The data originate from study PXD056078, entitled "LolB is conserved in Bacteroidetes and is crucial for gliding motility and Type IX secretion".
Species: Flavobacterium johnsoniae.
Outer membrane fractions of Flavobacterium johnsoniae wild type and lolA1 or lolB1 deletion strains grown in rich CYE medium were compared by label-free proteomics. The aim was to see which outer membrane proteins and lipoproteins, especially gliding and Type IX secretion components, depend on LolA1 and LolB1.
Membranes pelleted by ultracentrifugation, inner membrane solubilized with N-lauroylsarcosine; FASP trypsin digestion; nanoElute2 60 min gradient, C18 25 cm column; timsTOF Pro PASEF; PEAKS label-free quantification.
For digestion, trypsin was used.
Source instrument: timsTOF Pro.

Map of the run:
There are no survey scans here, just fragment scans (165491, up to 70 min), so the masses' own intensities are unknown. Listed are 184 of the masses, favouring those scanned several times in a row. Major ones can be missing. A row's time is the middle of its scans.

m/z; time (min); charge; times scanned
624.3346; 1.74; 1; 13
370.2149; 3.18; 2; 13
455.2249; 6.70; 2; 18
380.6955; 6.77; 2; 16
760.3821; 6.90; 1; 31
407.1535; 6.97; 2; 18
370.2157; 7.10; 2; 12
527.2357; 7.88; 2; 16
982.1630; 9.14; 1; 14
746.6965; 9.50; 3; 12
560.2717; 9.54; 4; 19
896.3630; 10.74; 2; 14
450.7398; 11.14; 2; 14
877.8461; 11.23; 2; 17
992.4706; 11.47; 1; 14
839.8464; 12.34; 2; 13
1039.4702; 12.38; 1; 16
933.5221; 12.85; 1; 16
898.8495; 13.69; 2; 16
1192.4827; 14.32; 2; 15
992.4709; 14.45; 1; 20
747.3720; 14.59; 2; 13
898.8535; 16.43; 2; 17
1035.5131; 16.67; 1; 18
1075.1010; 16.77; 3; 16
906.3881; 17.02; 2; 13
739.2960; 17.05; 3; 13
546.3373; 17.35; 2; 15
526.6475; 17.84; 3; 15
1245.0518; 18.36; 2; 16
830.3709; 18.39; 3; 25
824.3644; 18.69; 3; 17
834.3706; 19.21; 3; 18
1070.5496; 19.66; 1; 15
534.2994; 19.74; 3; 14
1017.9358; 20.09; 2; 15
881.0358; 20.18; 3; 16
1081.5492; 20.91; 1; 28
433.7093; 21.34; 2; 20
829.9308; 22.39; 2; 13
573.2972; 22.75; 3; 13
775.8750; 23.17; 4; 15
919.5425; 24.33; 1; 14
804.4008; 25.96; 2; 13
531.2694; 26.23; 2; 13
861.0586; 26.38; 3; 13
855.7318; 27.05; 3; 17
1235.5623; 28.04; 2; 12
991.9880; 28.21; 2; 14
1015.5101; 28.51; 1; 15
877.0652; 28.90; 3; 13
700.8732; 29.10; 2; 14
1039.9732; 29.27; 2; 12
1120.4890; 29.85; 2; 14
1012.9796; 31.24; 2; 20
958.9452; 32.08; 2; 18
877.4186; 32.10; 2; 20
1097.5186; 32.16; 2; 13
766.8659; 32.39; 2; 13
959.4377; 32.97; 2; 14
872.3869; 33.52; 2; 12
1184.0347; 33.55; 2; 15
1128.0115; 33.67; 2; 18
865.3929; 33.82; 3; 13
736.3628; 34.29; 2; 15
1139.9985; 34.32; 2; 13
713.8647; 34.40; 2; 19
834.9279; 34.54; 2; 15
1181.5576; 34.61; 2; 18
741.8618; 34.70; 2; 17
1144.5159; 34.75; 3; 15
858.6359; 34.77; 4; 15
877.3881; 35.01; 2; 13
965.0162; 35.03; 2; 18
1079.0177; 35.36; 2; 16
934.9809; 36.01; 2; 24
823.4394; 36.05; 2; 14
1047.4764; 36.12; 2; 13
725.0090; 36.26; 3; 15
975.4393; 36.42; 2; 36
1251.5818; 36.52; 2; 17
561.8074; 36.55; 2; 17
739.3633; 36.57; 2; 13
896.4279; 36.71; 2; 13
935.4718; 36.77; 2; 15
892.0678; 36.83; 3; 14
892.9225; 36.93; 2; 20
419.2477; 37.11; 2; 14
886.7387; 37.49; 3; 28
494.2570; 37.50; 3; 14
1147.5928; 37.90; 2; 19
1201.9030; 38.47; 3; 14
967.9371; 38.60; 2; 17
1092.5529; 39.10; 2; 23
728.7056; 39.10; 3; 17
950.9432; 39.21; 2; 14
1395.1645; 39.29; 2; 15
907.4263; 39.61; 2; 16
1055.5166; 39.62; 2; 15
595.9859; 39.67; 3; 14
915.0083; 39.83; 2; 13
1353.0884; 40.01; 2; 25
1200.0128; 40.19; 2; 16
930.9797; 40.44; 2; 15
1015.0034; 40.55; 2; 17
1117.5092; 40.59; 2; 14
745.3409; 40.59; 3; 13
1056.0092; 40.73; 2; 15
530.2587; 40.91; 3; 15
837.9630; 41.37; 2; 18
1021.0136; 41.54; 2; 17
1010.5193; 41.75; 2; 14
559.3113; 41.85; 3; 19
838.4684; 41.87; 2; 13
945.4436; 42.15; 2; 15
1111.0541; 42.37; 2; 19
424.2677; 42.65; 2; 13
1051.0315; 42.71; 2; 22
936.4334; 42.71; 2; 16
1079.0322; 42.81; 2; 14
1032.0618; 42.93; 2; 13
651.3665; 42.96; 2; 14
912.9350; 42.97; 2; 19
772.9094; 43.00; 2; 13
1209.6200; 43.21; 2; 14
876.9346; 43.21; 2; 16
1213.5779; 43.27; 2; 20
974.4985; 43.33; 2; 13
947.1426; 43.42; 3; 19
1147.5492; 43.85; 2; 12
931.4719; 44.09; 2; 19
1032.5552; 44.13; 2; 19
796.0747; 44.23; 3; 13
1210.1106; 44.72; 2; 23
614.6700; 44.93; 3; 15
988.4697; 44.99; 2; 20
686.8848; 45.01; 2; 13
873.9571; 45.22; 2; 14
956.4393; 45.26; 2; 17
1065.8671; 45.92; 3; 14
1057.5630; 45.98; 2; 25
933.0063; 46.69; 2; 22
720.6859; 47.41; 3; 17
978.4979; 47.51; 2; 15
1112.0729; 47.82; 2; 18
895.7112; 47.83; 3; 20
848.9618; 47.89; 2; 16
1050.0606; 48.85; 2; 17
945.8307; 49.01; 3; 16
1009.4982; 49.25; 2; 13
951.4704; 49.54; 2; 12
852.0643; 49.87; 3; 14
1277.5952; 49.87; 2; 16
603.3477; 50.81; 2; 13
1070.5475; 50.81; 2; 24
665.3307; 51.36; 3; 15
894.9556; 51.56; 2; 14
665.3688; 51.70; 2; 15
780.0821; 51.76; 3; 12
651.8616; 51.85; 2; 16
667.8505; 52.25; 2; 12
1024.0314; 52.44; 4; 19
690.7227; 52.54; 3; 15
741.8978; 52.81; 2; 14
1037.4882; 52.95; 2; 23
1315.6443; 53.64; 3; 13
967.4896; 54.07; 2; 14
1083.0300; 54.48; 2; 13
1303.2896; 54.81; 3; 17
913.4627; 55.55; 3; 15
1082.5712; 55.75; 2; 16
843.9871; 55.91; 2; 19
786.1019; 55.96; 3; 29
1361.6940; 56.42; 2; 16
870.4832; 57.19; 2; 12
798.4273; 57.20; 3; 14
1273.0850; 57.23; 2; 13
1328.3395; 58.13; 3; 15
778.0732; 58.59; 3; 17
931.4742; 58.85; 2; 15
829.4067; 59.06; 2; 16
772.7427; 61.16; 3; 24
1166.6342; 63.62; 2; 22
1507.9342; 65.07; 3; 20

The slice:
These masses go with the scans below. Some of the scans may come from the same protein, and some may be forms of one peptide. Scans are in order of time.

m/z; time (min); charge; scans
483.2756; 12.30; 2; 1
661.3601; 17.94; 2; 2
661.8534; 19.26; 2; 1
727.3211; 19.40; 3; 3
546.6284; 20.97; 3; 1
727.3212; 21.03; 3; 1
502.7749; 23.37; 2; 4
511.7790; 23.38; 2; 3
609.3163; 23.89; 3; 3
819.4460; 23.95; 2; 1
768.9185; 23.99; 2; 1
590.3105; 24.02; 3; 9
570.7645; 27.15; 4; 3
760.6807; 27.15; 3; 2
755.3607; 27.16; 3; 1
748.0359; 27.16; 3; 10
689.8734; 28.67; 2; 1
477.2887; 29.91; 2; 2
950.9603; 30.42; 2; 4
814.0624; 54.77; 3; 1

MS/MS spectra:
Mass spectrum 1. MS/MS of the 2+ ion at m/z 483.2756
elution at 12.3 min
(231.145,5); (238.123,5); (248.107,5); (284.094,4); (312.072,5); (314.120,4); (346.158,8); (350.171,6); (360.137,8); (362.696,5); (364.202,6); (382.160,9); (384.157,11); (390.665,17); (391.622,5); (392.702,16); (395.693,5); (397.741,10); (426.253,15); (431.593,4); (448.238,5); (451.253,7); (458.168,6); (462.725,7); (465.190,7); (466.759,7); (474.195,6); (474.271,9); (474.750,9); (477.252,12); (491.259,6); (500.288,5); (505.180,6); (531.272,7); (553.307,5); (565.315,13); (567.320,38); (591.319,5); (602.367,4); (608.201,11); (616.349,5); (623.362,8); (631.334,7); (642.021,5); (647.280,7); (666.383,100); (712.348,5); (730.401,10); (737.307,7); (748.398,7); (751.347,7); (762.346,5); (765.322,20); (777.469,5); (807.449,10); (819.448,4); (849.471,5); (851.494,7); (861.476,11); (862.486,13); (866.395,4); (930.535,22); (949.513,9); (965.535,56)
Suggested sequence: NGKVTFTAK, very strong, 99%
Source protein: Superoxide dismutase [Cu-Zn] (SAMN05444388_102317, A0A1M6XA51)
Ions assigned:
y6 666.383
y5 567.320
y8 2+ 426.253
b7-H2O 730.401
y7 2+ 397.741
precursor-H2O 2+ 474.271
y8 851.494
b7 748.398
int. TFT 350.171
b5 500.288
b8 819.448

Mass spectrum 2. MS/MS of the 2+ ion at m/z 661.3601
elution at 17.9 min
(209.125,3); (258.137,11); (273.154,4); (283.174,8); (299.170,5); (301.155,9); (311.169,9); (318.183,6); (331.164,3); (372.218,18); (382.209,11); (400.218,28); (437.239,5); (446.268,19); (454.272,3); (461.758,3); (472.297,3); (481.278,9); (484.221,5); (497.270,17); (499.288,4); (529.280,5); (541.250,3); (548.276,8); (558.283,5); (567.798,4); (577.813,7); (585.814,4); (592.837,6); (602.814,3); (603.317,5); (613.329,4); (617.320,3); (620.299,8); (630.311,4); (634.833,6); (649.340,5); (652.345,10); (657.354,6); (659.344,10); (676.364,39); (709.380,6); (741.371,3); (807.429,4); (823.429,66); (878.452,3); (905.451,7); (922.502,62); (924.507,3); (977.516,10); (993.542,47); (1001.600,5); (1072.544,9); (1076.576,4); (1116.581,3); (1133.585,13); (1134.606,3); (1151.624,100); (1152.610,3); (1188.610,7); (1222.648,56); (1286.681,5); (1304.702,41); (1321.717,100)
Suggested sequence: VAGTAVFTEKNGK, very strong, 99%
Source protein: Superoxide dismutase [Cu-Zn] (SAMN05444388_102317, A0A1M6XA51)
Ions assigned:
y11 1151.624
precursor 1321.717
y7 823.429
y8 922.502
y12 1222.648
y9 993.542
y6 676.364
b5 400.218
y4 446.268
y9 2+ 497.270
y11-H2O 1133.585
b5-H2O 382.209
precursor-H2O 2+ 652.345
y6-NH3 659.344
b4-H2O 311.169
b6-H2O 481.278
y3-NH3 301.155
y3 318.183
y12-NH3 2+ 603.317
y5-NH3 558.283
y10-H2O 1076.576
b6 499.288
y11-NH3 2+ 567.798
y8 2+ 461.758
y12-H2O 2+ 602.814

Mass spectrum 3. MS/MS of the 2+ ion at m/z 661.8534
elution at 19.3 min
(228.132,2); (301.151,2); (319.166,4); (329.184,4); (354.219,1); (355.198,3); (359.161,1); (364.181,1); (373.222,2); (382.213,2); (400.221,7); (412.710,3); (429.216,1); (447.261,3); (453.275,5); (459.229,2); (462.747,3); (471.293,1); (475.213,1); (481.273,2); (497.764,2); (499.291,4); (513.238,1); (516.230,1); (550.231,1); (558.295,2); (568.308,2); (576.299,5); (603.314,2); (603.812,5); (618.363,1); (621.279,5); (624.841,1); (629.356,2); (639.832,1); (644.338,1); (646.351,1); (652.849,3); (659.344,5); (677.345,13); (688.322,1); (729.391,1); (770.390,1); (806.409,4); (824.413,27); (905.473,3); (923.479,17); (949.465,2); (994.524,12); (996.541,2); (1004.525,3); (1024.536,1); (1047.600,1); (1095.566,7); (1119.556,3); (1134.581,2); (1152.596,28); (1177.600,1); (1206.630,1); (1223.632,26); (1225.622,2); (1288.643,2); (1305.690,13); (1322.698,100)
Compared with scan 2, the neutral mass is about 0.99 Da heavier. Recurring here: scan 2's b5 and b6. Moved by the same mass: scan 2's y3 to 319.166, y4 to 447.261, y6 to 677.345, y7 to 824.413, y8 to 923.479.
Suggested sequence: VAGTAVFTEKN(+0.98)GK, strong, 95%
Source protein: Superoxide dismutase [Cu-Zn] (SAMN05444388_102317, A0A1M6XA51)
Ions assigned:
precursor 1322.698
y11 1152.596
y7 824.413
y12 1223.632
y8 923.479
y6 677.345
y9 994.524
b5 400.221
y10 1095.566
y5 576.299
y6-H2O 659.344
y12-NH3 2+ 603.812
y3 319.166
b6 499.291
y7-H2O 806.409
b4 329.184
b11 1119.556
precursor-H2O 2+ 652.849
y7 2+ 412.710
y8-H2O 905.473
b10 1004.525
y4 447.261
y3-H2O 301.151
b5-H2O 382.213
y5-H2O 558.295
b3 228.132
y9 2+ 497.764
y11-H2O 1134.581
b6-H2O 481.273
y12-H2O 2+ 603.314
b8-H2O 729.391
a6 471.293
a7 618.363
b7 646.351

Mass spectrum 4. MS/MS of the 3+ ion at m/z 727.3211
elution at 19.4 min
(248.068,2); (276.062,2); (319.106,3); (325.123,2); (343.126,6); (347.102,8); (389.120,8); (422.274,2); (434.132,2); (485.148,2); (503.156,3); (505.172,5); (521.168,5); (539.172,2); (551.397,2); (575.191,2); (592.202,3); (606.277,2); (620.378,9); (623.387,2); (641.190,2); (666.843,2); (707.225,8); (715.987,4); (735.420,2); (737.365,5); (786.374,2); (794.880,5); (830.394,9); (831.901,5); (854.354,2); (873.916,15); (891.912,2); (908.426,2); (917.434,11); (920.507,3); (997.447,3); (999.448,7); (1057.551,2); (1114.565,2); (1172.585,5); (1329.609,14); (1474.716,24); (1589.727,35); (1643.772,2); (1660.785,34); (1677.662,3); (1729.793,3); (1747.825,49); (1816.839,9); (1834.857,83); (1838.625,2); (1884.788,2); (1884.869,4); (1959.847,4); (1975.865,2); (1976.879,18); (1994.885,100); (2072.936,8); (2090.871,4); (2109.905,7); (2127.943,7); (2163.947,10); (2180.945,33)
Suggested sequence: ADC(+57.02)SSADGSSAGGHWNPTFKK, very strong, 99%
Source protein: Superoxide dismutase [Cu-Zn] (SAMN05444388_102317, A0A1M6XA51)
Ions assigned:
y19-NH3 1976.879
y17 2+ 873.916
y18 2+ 917.434
y5 620.378
y18-NH3 1816.839
y16 2+ 830.394
b7 707.225
b3 347.102
y14 2+ 737.365
y15 2+ 794.880
b5 521.168
y20-H2O 2090.871
b5-H2O 503.156
y19 2+ 997.447
a3 319.106
y7 920.507
b6 592.202
y17-NH3 1729.793
y18-H2O 2+ 908.426
y8 1057.551
y9 1114.565
y15-NH3 2+ 786.374
y19-H2O 1975.865
y3 422.274
b4 434.132

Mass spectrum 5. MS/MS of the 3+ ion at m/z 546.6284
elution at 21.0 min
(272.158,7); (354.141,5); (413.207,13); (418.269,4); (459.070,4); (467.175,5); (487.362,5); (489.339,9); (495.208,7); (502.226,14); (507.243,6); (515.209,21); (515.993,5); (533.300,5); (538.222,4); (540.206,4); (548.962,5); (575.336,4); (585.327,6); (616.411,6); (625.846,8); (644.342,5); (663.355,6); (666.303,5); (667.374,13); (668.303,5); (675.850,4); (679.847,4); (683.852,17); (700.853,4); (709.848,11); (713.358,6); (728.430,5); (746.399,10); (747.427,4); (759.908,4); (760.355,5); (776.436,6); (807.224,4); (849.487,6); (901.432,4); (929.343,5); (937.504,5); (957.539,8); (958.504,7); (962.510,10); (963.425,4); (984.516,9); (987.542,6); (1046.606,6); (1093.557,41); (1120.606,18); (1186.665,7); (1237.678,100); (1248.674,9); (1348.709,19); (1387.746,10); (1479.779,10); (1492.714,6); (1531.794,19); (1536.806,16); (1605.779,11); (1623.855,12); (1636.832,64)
Suggested sequence: TGLEPGVHAIHIHEK, very strong, 99%
Source protein: Superoxide dismutase [Cu-Zn] (SAMN05444388_102317, A0A1M6XA51)
Ions assigned:
y11 1237.678
y12-H2O 1348.709
y12 2+ 683.852
y14 1536.806
y3 413.207
y13 1479.779
b14 2+ 746.399
y8 984.516
b3 272.158
y6 776.436
y5 663.355
y9-H2O 2+ 533.300
y14-H2O 2+ 759.908

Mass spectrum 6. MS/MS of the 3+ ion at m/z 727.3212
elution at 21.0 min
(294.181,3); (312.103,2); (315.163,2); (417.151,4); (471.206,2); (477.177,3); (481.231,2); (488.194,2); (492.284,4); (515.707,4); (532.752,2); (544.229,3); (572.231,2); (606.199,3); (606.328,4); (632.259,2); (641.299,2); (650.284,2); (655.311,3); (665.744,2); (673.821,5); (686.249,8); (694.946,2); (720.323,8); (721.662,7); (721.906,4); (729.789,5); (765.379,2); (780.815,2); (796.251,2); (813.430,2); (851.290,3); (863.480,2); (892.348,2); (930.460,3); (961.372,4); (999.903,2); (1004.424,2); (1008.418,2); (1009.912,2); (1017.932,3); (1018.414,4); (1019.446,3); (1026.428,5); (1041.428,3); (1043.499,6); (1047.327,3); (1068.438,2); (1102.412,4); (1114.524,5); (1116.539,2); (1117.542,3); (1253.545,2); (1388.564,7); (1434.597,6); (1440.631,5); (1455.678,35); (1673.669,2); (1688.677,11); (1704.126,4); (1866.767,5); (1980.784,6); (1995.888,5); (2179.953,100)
Suggested sequence: KADC(+57.02)SSADGSSAGGHWNPTFK, very strong, 99%
Source protein: Superoxide dismutase [Cu-Zn] (SAMN05444388_102317, A0A1M6XA51)
Ions assigned:
precursor 2179.953
b17 1688.677
b15 1388.564
y19 1980.784
y9 1043.499
y20 2+ 1026.428
y10 1114.524
y4 492.284
y5 606.328
b10-H2O 961.372
y20-NH3 2+ 1017.932
y2 294.181
b5-H2O 544.229
b3 315.163
b9 892.348
b20-H2O 2+ 1008.418

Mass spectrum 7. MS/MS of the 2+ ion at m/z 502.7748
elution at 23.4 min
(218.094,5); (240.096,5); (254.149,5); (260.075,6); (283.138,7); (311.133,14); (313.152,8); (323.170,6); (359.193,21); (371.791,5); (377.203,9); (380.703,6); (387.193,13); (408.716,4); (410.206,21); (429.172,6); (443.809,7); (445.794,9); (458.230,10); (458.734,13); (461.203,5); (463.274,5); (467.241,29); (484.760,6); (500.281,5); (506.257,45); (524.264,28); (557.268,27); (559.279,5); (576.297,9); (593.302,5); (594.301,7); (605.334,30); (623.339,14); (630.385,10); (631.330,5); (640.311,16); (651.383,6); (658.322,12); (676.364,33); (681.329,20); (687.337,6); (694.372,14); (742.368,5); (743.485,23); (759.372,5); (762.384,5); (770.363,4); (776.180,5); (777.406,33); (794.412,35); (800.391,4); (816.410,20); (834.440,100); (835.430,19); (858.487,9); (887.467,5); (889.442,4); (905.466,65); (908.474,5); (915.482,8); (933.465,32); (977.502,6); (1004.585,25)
Suggested sequence: no confident match

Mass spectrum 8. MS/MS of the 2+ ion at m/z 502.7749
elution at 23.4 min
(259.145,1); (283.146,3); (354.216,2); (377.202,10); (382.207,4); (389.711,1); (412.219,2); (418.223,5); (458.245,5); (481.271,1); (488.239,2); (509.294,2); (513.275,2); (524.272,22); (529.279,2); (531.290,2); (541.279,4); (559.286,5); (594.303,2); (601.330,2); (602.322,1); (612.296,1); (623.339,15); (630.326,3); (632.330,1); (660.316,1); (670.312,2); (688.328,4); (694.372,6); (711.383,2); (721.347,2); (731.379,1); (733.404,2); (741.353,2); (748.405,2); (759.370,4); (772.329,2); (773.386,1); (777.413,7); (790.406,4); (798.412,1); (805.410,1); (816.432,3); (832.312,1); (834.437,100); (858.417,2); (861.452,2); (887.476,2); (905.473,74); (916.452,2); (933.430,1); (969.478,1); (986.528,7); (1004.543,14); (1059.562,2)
Relative to scan 3, the neutral mass is about 318.16 Da lighter. Shifted by that mass: scan 3's y10 to 777.413 (y7 here), y11 to 834.437 (y8 here), y12 to 905.473 (y9 here).
Suggested sequence: VAGT(-18.01)AVFTEK, strong, 90%
Source protein: Superoxide dismutase [Cu-Zn] (SAMN05444388_102317, A0A1M6XA51)
Ions assigned:
y8 834.437
y9 905.473
y4 524.272
y5 623.339
precursor 1004.543
y3 377.202
y7 777.413
y6 694.372
b5 382.207
y8-H2O 816.432
a5 354.216
b8-H2O 711.383
b6 481.271

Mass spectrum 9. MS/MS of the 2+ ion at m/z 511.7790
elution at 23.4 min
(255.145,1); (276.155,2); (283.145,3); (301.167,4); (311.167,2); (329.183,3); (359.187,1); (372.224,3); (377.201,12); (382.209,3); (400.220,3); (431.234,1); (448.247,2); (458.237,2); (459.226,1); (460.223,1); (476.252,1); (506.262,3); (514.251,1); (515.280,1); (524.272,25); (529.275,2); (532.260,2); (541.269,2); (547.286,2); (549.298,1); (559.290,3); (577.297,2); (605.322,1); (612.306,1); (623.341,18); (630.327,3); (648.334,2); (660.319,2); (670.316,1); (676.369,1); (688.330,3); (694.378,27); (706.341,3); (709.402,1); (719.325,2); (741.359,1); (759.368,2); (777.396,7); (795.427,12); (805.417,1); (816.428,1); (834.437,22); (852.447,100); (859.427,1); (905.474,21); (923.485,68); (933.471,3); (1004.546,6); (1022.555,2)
Against scan 8, the neutral mass is about 18.01 Da heavier. Recurring here: that scan's y3, y4, y5 and y6. Shifted by that mass: scan 8's b5 to 400.220, y7 to 795.427, y8 to 852.447, y9 to 923.485.
Suggested sequence: VAGTAVFTEK, very strong, 99%
Source protein: Superoxide dismutase [Cu-Zn] (SAMN05444388_102317, A0A1M6XA51)
Ions assigned:
y8 852.447
y9 923.485
y6 694.378
y4 524.272
y8-H2O 834.437
y9-H2O 905.474
y5 623.341
y7 795.427
y3 377.201
b5 400.220
y4-H2O 506.262
b5-H2O 382.209
b4 329.183
a5 372.224
precursor 1022.555
y2 276.155
y6-H2O 676.369

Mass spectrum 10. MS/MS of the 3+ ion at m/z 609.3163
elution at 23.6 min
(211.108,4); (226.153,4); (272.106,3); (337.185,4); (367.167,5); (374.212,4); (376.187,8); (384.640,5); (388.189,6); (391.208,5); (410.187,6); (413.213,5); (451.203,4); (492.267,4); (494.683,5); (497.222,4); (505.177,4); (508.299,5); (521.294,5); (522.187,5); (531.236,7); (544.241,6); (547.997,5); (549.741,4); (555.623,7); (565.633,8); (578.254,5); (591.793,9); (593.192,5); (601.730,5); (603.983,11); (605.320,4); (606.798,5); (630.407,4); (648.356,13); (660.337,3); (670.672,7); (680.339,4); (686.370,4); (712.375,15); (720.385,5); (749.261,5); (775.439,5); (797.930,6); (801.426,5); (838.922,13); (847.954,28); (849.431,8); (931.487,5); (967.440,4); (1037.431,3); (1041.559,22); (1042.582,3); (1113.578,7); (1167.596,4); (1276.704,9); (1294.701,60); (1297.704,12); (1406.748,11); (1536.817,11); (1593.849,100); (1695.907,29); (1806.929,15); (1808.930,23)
Suggested sequence: MTGLEPGVHAIH(+57.02)IHEK, moderate, 65%
Source protein: Superoxide dismutase [Cu-Zn] (SAMN05444388_102317, A0A1M6XA51), if the peptide is right
Ions assigned:
y14 1593.849
y11 1294.701
y15 2+ 847.954
y8 1041.559
y12 2+ 712.375
y13 1536.817
y15 3+ 565.633
int. PGVH 391.208
y5 720.385
y3 413.213
b3-H2O 272.106

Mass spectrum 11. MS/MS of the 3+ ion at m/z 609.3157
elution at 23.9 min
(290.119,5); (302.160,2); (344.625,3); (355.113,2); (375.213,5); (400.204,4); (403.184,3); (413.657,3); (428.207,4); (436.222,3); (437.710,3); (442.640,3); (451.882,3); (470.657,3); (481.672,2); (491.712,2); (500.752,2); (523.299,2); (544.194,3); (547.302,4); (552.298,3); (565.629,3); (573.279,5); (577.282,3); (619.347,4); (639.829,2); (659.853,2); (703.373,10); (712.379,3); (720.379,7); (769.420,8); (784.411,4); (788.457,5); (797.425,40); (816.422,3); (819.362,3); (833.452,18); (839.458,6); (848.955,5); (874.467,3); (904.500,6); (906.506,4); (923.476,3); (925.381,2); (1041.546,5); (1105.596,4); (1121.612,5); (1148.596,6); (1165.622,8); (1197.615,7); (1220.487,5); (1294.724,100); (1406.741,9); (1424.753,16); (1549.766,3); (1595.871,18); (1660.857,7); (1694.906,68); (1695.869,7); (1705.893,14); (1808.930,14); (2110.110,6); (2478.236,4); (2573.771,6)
Suggested sequence: MTGLEPGVHAIH(+57.02)IHEK, very weak, 35% or MTGLEPGVHAIHIH(+57.02)EK, very weak, 30%
Source protein: Superoxide dismutase [Cu-Zn] (SAMN05444388_102317, A0A1M6XA51), if the peptide is right
Ions assigned, taking the likeliest candidate:
y11 1294.724
y15 1694.906
y14 2+ 797.425
y6 833.452
y12-H2O 2+ 703.373
y12-NH3 1406.741
y5 720.379
y7 904.500
b3 290.119
y8 1041.546
y6-NH3 816.422
y12 2+ 712.379

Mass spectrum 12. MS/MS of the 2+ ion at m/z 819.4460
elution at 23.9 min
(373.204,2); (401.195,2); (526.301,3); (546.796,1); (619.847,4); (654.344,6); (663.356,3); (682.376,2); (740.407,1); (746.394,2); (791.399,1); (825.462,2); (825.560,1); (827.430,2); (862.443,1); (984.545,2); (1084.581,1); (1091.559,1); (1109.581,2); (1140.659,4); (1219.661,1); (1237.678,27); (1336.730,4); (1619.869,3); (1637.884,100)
The same neutral mass as scan 5, in a different charge state, but 3 min later. Shared peaks include that scan's b14 2+, y5 and y11.
Suggested sequence: TGLEPGVHAIHIHEK, very strong, 99%
Source protein: Superoxide dismutase [Cu-Zn] (SAMN05444388_102317, A0A1M6XA51)
Ions assigned:
precursor 1637.884
y11 1237.678
b7 654.344
y5 663.356
y4 526.301
b14 2+ 746.394
y8 984.545
b9 862.443
b8 791.399
y11-H2O 1219.661
y13 2+ 740.407

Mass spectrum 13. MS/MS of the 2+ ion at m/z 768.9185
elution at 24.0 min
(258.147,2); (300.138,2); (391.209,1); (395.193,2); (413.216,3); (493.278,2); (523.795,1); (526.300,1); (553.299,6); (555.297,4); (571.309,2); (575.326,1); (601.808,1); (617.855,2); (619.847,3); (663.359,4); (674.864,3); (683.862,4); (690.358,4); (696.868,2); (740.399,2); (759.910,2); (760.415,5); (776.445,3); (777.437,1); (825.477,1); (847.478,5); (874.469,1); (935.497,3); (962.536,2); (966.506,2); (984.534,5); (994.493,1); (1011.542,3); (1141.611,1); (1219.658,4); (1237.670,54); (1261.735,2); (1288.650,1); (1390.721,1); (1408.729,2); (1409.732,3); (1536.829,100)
Relative to scan 5, the neutral mass is about 101.04 Da lighter. Shared peaks include scan 5's y3, y5, y6, y8, y11 and y12 2+.
Suggested sequence: GLEPGVHAIHIHEK, very strong, 99%
Source protein: Superoxide dismutase [Cu-Zn] (SAMN05444388_102317, A0A1M6XA51)
Ions assigned:
precursor 1536.829
y11 1237.670
b6 553.299
precursor-NH3 2+ 760.415
y7 847.478
y8 984.534
y5 663.359
b7 690.358
y12 2+ 683.862
y11-H2O 1219.658
y3 413.216
y6 776.445
y12-H2O 2+ 674.864
b10 1011.542
precursor-H2O 2+ 759.910
y13 2+ 740.399
y2-H2O 258.147
b13 1390.721
int. PGVH 391.209
int. PGVHAI 575.326
b9 874.469
y4 526.300

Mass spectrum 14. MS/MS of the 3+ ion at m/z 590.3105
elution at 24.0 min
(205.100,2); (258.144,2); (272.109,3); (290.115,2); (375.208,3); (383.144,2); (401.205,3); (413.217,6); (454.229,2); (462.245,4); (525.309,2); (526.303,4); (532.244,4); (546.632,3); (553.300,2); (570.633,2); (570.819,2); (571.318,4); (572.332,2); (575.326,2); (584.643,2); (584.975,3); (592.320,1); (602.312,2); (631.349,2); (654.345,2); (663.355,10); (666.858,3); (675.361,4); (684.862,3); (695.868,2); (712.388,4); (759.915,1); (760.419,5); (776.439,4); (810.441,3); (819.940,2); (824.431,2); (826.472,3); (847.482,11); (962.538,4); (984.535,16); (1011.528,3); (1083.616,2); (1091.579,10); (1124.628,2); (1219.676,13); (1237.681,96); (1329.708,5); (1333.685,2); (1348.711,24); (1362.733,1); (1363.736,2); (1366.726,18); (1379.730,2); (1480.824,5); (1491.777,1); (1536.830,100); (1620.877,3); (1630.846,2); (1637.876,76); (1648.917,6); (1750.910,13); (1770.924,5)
Compared with scan 12, the neutral mass is about 131.03 Da heavier. Recurring here: scan 12's y4, y5, y8 and y11.
Suggested sequence: MTGLEPGVHAIHIHEK, very strong, 99%
Source protein: Superoxide dismutase [Cu-Zn] (SAMN05444388_102317, A0A1M6XA51)
Ions assigned:
y14 1536.830
y11 1237.681
y15 1637.876
y12-H2O 1348.711
y12 1366.726
y8 984.535
y11-H2O 1219.676
y7 847.482
y5 663.355
y3 413.217
y14-NH3 2+ 760.419
y12-NH3 2+ 675.361
y6 776.439
int. PGVHA 462.245
b5 532.244
y4 526.303
int. TGLE 401.205
y15 3+ 546.632
y15-H2O 2+ 810.441
y15-NH3 1620.877
b3-H2O 272.109
precursor-NH3 3+ isotope 584.975
y10 2+ 570.819
precursor-NH3 3+ 584.643
y9 1083.616
b3 290.115
a2 205.100
y2-H2O 258.144
y14-H2O 2+ 759.915

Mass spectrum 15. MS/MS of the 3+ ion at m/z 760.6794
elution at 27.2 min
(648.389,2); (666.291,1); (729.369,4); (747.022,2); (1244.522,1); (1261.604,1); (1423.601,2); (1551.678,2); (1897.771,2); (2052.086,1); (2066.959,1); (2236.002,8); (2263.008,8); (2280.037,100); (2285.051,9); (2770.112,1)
Suggested sequence: GLIVHQGTDDFTTQPTGNAGGR plus a calcium ion in place of two protons (+37.947 Da), site not determined, weak, 40%
Source protein: Superoxide dismutase [Cu-Zn] (SAMN05444388_102317, A0A1M6XA51), if the peptide is right
Ions assigned:
precursor 2280.037
y8 729.369
b6 648.389
b14 1551.678
y18 1897.771
b13 1423.601
y19 3+ 666.291

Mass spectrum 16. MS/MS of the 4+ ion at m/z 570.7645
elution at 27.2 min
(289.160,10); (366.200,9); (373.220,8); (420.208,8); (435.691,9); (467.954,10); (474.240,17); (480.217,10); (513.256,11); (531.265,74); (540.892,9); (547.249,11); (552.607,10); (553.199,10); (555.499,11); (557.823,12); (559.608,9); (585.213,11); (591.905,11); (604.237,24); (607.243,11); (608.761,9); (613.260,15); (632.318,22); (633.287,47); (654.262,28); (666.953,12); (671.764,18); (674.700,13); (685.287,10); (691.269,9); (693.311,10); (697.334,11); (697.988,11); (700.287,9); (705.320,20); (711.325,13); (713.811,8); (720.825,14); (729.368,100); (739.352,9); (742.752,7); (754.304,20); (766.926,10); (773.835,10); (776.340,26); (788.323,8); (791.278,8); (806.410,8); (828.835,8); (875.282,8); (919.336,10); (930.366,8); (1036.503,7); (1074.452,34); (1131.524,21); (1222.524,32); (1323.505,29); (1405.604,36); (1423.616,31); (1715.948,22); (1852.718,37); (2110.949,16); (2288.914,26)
Suggested sequence: GLIVHQGTDDFTTQPTGNAGGR with a calcium ion in place of two protons (+37.947 Da) (unlocalised), weak, 40%
Source protein: Superoxide dismutase [Cu-Zn] (SAMN05444388_102317, A0A1M6XA51), if the peptide is right
Ions assigned:
y8 729.368
y6 531.265
b13-H2O 1405.604
b10 1074.452
b13 1423.616
b14 2+ 776.340
y7 632.318
y5 474.240
y3 289.160
b9 2+ 480.217
y9-H2O 2+ 420.208
y15 2+ 788.323

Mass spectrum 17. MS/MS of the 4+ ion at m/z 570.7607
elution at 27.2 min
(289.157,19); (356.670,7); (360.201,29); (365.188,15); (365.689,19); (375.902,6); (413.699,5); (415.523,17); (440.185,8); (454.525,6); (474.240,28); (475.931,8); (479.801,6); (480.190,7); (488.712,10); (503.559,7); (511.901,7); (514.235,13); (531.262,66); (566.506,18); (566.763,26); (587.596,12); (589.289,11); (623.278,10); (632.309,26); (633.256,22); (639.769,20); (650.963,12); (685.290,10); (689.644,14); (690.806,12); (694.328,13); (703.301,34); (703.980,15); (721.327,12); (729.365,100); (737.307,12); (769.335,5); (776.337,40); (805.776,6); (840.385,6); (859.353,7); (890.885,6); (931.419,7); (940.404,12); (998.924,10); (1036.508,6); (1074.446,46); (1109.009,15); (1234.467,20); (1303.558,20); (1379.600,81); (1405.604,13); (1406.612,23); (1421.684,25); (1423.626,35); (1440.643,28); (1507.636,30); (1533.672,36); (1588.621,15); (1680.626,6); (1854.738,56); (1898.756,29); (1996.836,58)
Suggested sequence: GLIVHQGTDDFTTQPTGNAGGR plus a calcium ion in place of two protons (+37.947 Da), site not determined, strong, 90%
Source protein: Superoxide dismutase [Cu-Zn] (SAMN05444388_102317, A0A1M6XA51)
Ions assigned:
y8 729.365
y6 531.262
y19 1996.836
b10 1074.446
b14 2+ 776.337
b14-H2O 1533.672
b13 1423.626
b13-H2O 2+ 703.301
y4 360.201
y5 474.240
y7 632.309
b13-NH3 1406.612
y18 3+ 633.256
y3 289.157
precursor-NH3 4+ 566.506
y8 2+ 365.188
y20 3+ 703.980
b13-H2O 1405.604
y6-NH3 514.235
y19 2+ 998.924
y8-NH3 2+ 356.670
y9-NH3 840.385

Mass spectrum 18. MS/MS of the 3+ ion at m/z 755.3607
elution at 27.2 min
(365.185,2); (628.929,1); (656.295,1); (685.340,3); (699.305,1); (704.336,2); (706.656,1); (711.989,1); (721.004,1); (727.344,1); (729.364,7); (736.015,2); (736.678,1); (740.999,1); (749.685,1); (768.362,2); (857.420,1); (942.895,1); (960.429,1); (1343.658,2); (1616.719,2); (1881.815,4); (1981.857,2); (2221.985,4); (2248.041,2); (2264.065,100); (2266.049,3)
Suggested sequence: GLIVHQGTDDFTTQPTGNAGGR with a sodium ion in place of a proton (+21.982 Da) (unlocalised), weak, 40%
Source protein: Superoxide dismutase [Cu-Zn] (SAMN05444388_102317, A0A1M6XA51), if the peptide is right
Ions assigned:
precursor 2264.065
y8 729.364
y18 1881.815
y8 2+ 365.185
y16 1616.719
b13 2+ 704.336
b14 2+ 768.362
precursor-NH3 3+ 749.685
y9 857.420

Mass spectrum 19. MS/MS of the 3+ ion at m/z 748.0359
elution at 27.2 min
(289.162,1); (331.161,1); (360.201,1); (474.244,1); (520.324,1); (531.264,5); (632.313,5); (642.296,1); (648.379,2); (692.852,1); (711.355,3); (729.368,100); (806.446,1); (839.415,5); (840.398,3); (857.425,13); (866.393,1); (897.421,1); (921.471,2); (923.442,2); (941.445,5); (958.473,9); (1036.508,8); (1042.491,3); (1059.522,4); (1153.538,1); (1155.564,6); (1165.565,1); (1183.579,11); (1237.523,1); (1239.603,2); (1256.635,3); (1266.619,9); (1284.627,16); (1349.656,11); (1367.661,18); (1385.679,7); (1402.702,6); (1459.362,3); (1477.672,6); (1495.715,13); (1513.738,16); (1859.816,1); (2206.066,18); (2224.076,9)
Compared with scan 17, the neutral mass is about 37.93 Da lighter. Recurring here: scan 17's y3, y4, y5, y6, y7 and y8. Moved by the same mass: that scan's b10 to 1036.508, b13 to 1385.679.
Suggested sequence: GLIVHQGTDDFTTQPTGNAGGR, very strong, 99%
Source protein: Superoxide dismutase [Cu-Zn] (SAMN05444388_102317, A0A1M6XA51)
Ions assigned:
y8 729.368
b13-H2O 1367.661
b12 1284.627
b14 1513.738
b14-H2O 1495.715
y9 857.425
b11 1183.579
b12-H2O 1266.619
y10 958.473
b10 1036.508
b13 1385.679
y7 632.313
y6 531.264
y9-H2O 839.415
y10-NH3 941.445
y11 1059.522
y8-H2O 711.355
y9-NH3 840.398
a12 1256.635
y11-NH3 1042.491
b6 648.379
b9 921.471
b8 806.446
b5 520.324
b11-H2O 1165.565
y18 1859.816
y5 474.244
int. TTQ 331.161
y3 289.162
y4 360.201

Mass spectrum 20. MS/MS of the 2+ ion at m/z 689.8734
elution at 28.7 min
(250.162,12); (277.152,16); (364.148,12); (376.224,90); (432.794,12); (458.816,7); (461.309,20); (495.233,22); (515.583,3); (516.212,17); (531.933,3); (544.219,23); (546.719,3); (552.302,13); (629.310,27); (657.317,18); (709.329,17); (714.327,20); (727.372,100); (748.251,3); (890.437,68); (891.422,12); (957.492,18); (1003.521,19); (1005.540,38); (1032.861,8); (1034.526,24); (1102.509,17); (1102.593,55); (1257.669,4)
Suggested sequence: YIVIYGGEHISK, strong, 90%
Source protein: Uncharacterized lipoprotein YddW, UPF0748 family (SAMN05444388_106142, A0A1M5Q0T9)
Ions assigned:
y7 727.372
b3 376.224
y8 890.437
y10 1102.593
y9 1003.521
b2 277.152

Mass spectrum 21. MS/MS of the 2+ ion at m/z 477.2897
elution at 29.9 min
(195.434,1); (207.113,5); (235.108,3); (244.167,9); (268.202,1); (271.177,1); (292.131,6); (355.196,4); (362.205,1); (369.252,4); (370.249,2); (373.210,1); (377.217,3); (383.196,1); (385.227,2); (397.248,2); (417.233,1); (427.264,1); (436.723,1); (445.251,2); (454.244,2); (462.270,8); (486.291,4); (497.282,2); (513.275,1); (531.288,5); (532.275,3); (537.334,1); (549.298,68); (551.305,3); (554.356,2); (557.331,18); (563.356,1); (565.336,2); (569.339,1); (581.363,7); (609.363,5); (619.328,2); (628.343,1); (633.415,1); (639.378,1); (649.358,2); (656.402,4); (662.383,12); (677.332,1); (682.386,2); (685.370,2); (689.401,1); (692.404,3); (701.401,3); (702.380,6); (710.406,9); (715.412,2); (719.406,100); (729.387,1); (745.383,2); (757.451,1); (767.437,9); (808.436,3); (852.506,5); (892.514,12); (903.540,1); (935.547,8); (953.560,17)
Suggested sequence: T(-18.01)ITVALEPK, moderate, 75% or TIT(-18.01)VALEPK, very weak, 10%
Source protein: Superoxide dismutase [Cu-Zn] (SAMN05444388_102317, A0A1M6XA51)
Ions assigned, taking the likeliest candidate:
y5 557.331
b7 710.406
y2 244.167
b6 581.363
a4 369.252
y6 656.402
y3-H2O 355.196
y4 486.291
b7-H2O 692.404
b4 397.248
y7 757.451
y6-NH3 639.378
y3 373.210
b6-H2O 563.356

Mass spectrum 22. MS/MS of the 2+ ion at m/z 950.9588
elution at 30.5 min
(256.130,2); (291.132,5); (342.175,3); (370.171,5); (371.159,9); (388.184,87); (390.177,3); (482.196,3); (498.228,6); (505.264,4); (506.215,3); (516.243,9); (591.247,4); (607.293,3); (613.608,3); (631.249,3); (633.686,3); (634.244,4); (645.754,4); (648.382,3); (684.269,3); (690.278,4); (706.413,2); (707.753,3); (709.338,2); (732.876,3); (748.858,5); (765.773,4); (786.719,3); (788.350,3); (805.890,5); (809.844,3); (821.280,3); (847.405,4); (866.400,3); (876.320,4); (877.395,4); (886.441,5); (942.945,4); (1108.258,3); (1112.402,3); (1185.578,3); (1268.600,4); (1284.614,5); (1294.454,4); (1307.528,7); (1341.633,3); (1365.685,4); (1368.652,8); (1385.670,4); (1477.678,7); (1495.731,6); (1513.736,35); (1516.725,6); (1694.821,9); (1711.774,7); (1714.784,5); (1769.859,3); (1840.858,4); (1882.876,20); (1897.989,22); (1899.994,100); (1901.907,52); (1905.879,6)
Compared with scan 19, this peptide measures about 341.18 Da lighter. The peaks in common include that scan's b6, b12, b13 and b14. Shifted by that mass: scan 19's y7 to 291.132 (y3 here), y8 to 388.184 (y4 here), y9 to 516.243 (y5 here).
Suggested sequence: GLIVHQGTDDFTTQPTGN, strong, 85%
Source protein: Superoxide dismutase [Cu-Zn] (SAMN05444388_102317, A0A1M6XA51)
Ions assigned:
y4 388.184
b14 1513.736
b16-NH3 1694.821
y5 516.243
y4-NH3 371.159
b13-NH3 1368.652
b14-H2O 1495.731
y5-H2O 498.228
b15 2+ 805.890
y4-H2O 370.171
y3 291.132
b14-NH3 2+ 748.858
b12 1284.614
y8-H2O 847.405
b13 1385.670
b6 648.382
int. PTG 256.130

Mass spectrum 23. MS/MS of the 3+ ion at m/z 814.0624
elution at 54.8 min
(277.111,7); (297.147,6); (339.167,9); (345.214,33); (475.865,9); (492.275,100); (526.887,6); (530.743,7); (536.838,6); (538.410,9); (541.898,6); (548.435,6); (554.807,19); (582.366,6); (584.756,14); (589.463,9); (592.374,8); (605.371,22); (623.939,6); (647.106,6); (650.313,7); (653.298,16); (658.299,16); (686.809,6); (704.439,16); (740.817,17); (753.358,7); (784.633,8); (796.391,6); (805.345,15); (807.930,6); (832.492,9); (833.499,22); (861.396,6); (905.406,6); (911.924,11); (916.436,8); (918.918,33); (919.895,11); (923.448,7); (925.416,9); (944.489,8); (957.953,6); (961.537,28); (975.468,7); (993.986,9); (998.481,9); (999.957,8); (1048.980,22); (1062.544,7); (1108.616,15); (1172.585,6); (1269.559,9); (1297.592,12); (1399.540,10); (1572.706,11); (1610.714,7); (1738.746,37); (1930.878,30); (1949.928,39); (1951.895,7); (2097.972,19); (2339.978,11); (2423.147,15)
Suggested sequence: no reliable match

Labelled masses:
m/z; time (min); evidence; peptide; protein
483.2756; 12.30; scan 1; NGKVTFTAK; Superoxide dismutase [Cu-Zn] (A0A1M6XA51)
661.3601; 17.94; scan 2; VAGTAVFTEKNGK; Superoxide dismutase [Cu-Zn] (A0A1M6XA51)
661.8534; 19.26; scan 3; VAGTAVFTEKN(+0.98)GK; Superoxide dismutase [Cu-Zn] (A0A1M6XA51)
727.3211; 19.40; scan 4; ADC(+57.02)SSADGSSAGGHWNPTFKK; Superoxide dismutase [Cu-Zn] (A0A1M6XA51)
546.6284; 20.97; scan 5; TGLEPGVHAIHIHEK; Superoxide dismutase [Cu-Zn] (A0A1M6XA51)
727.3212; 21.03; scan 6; KADC(+57.02)SSADGSSAGGHWNPTFK; Superoxide dismutase [Cu-Zn] (A0A1M6XA51)
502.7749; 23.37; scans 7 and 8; VAGT(-18.01)AVFTEK; Superoxide dismutase [Cu-Zn] (A0A1M6XA51)
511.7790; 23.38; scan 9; VAGTAVFTEK; Superoxide dismutase [Cu-Zn] (A0A1M6XA51)
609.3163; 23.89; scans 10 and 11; MTGLEPGVHAIH(+57.02)IHEK (uncertain); Superoxide dismutase [Cu-Zn] (A0A1M6XA51), if the peptide is right
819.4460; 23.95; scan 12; TGLEPGVHAIHIHEK; Superoxide dismutase [Cu-Zn] (A0A1M6XA51)
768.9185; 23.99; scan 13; GLEPGVHAIHIHEK; Superoxide dismutase [Cu-Zn] (A0A1M6XA51)
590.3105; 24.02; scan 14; MTGLEPGVHAIHIHEK; Superoxide dismutase [Cu-Zn] (A0A1M6XA51)
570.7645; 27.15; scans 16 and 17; GLIVHQGTDDFTTQPTGNAGGR + a calcium ion in place of two protons (+37.947 Da) (site open); Superoxide dismutase [Cu-Zn] (A0A1M6XA51)
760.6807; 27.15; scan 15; GLIVHQGTDDFTTQPTGNAGGR, carrying a calcium ion in place of two protons (+37.947 Da) at an undetermined site (only a guess); Superoxide dismutase [Cu-Zn] (A0A1M6XA51), if the peptide is right
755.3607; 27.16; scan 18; GLIVHQGTDDFTTQPTGNAGGR and a sodium ion in place of a proton (+21.982 Da), position not fixed by the fragments (only a guess); Superoxide dismutase [Cu-Zn] (A0A1M6XA51), if the peptide is right
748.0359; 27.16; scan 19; GLIVHQGTDDFTTQPTGNAGGR; Superoxide dismutase [Cu-Zn] (A0A1M6XA51)
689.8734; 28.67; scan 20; YIVIYGGEHISK; Uncharacterized lipoprotein YddW, UPF0748 family (A0A1M5Q0T9)
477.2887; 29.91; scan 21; T(-18.01)ITVALEPK (site uncertain); Superoxide dismutase [Cu-Zn] (A0A1M6XA51)
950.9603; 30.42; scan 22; GLIVHQGTDDFTTQPTGN; Superoxide dismutase [Cu-Zn] (A0A1M6XA51)
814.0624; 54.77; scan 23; unlabelled; -

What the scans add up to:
- Scans 1, 2, 3, 4, 5, 6, 8, 9, 12, 13, 14, 17, 19, 21 and 22: 11 peptides of Superoxide dismutase [Cu-Zn] (SAMN05444388_102317, A0A1M6XA51). These scans cover residues 29-37, 42-97 and 146-167 of its 175 residues. Scans 10, 11, 15, 16 and 18 may belong here too.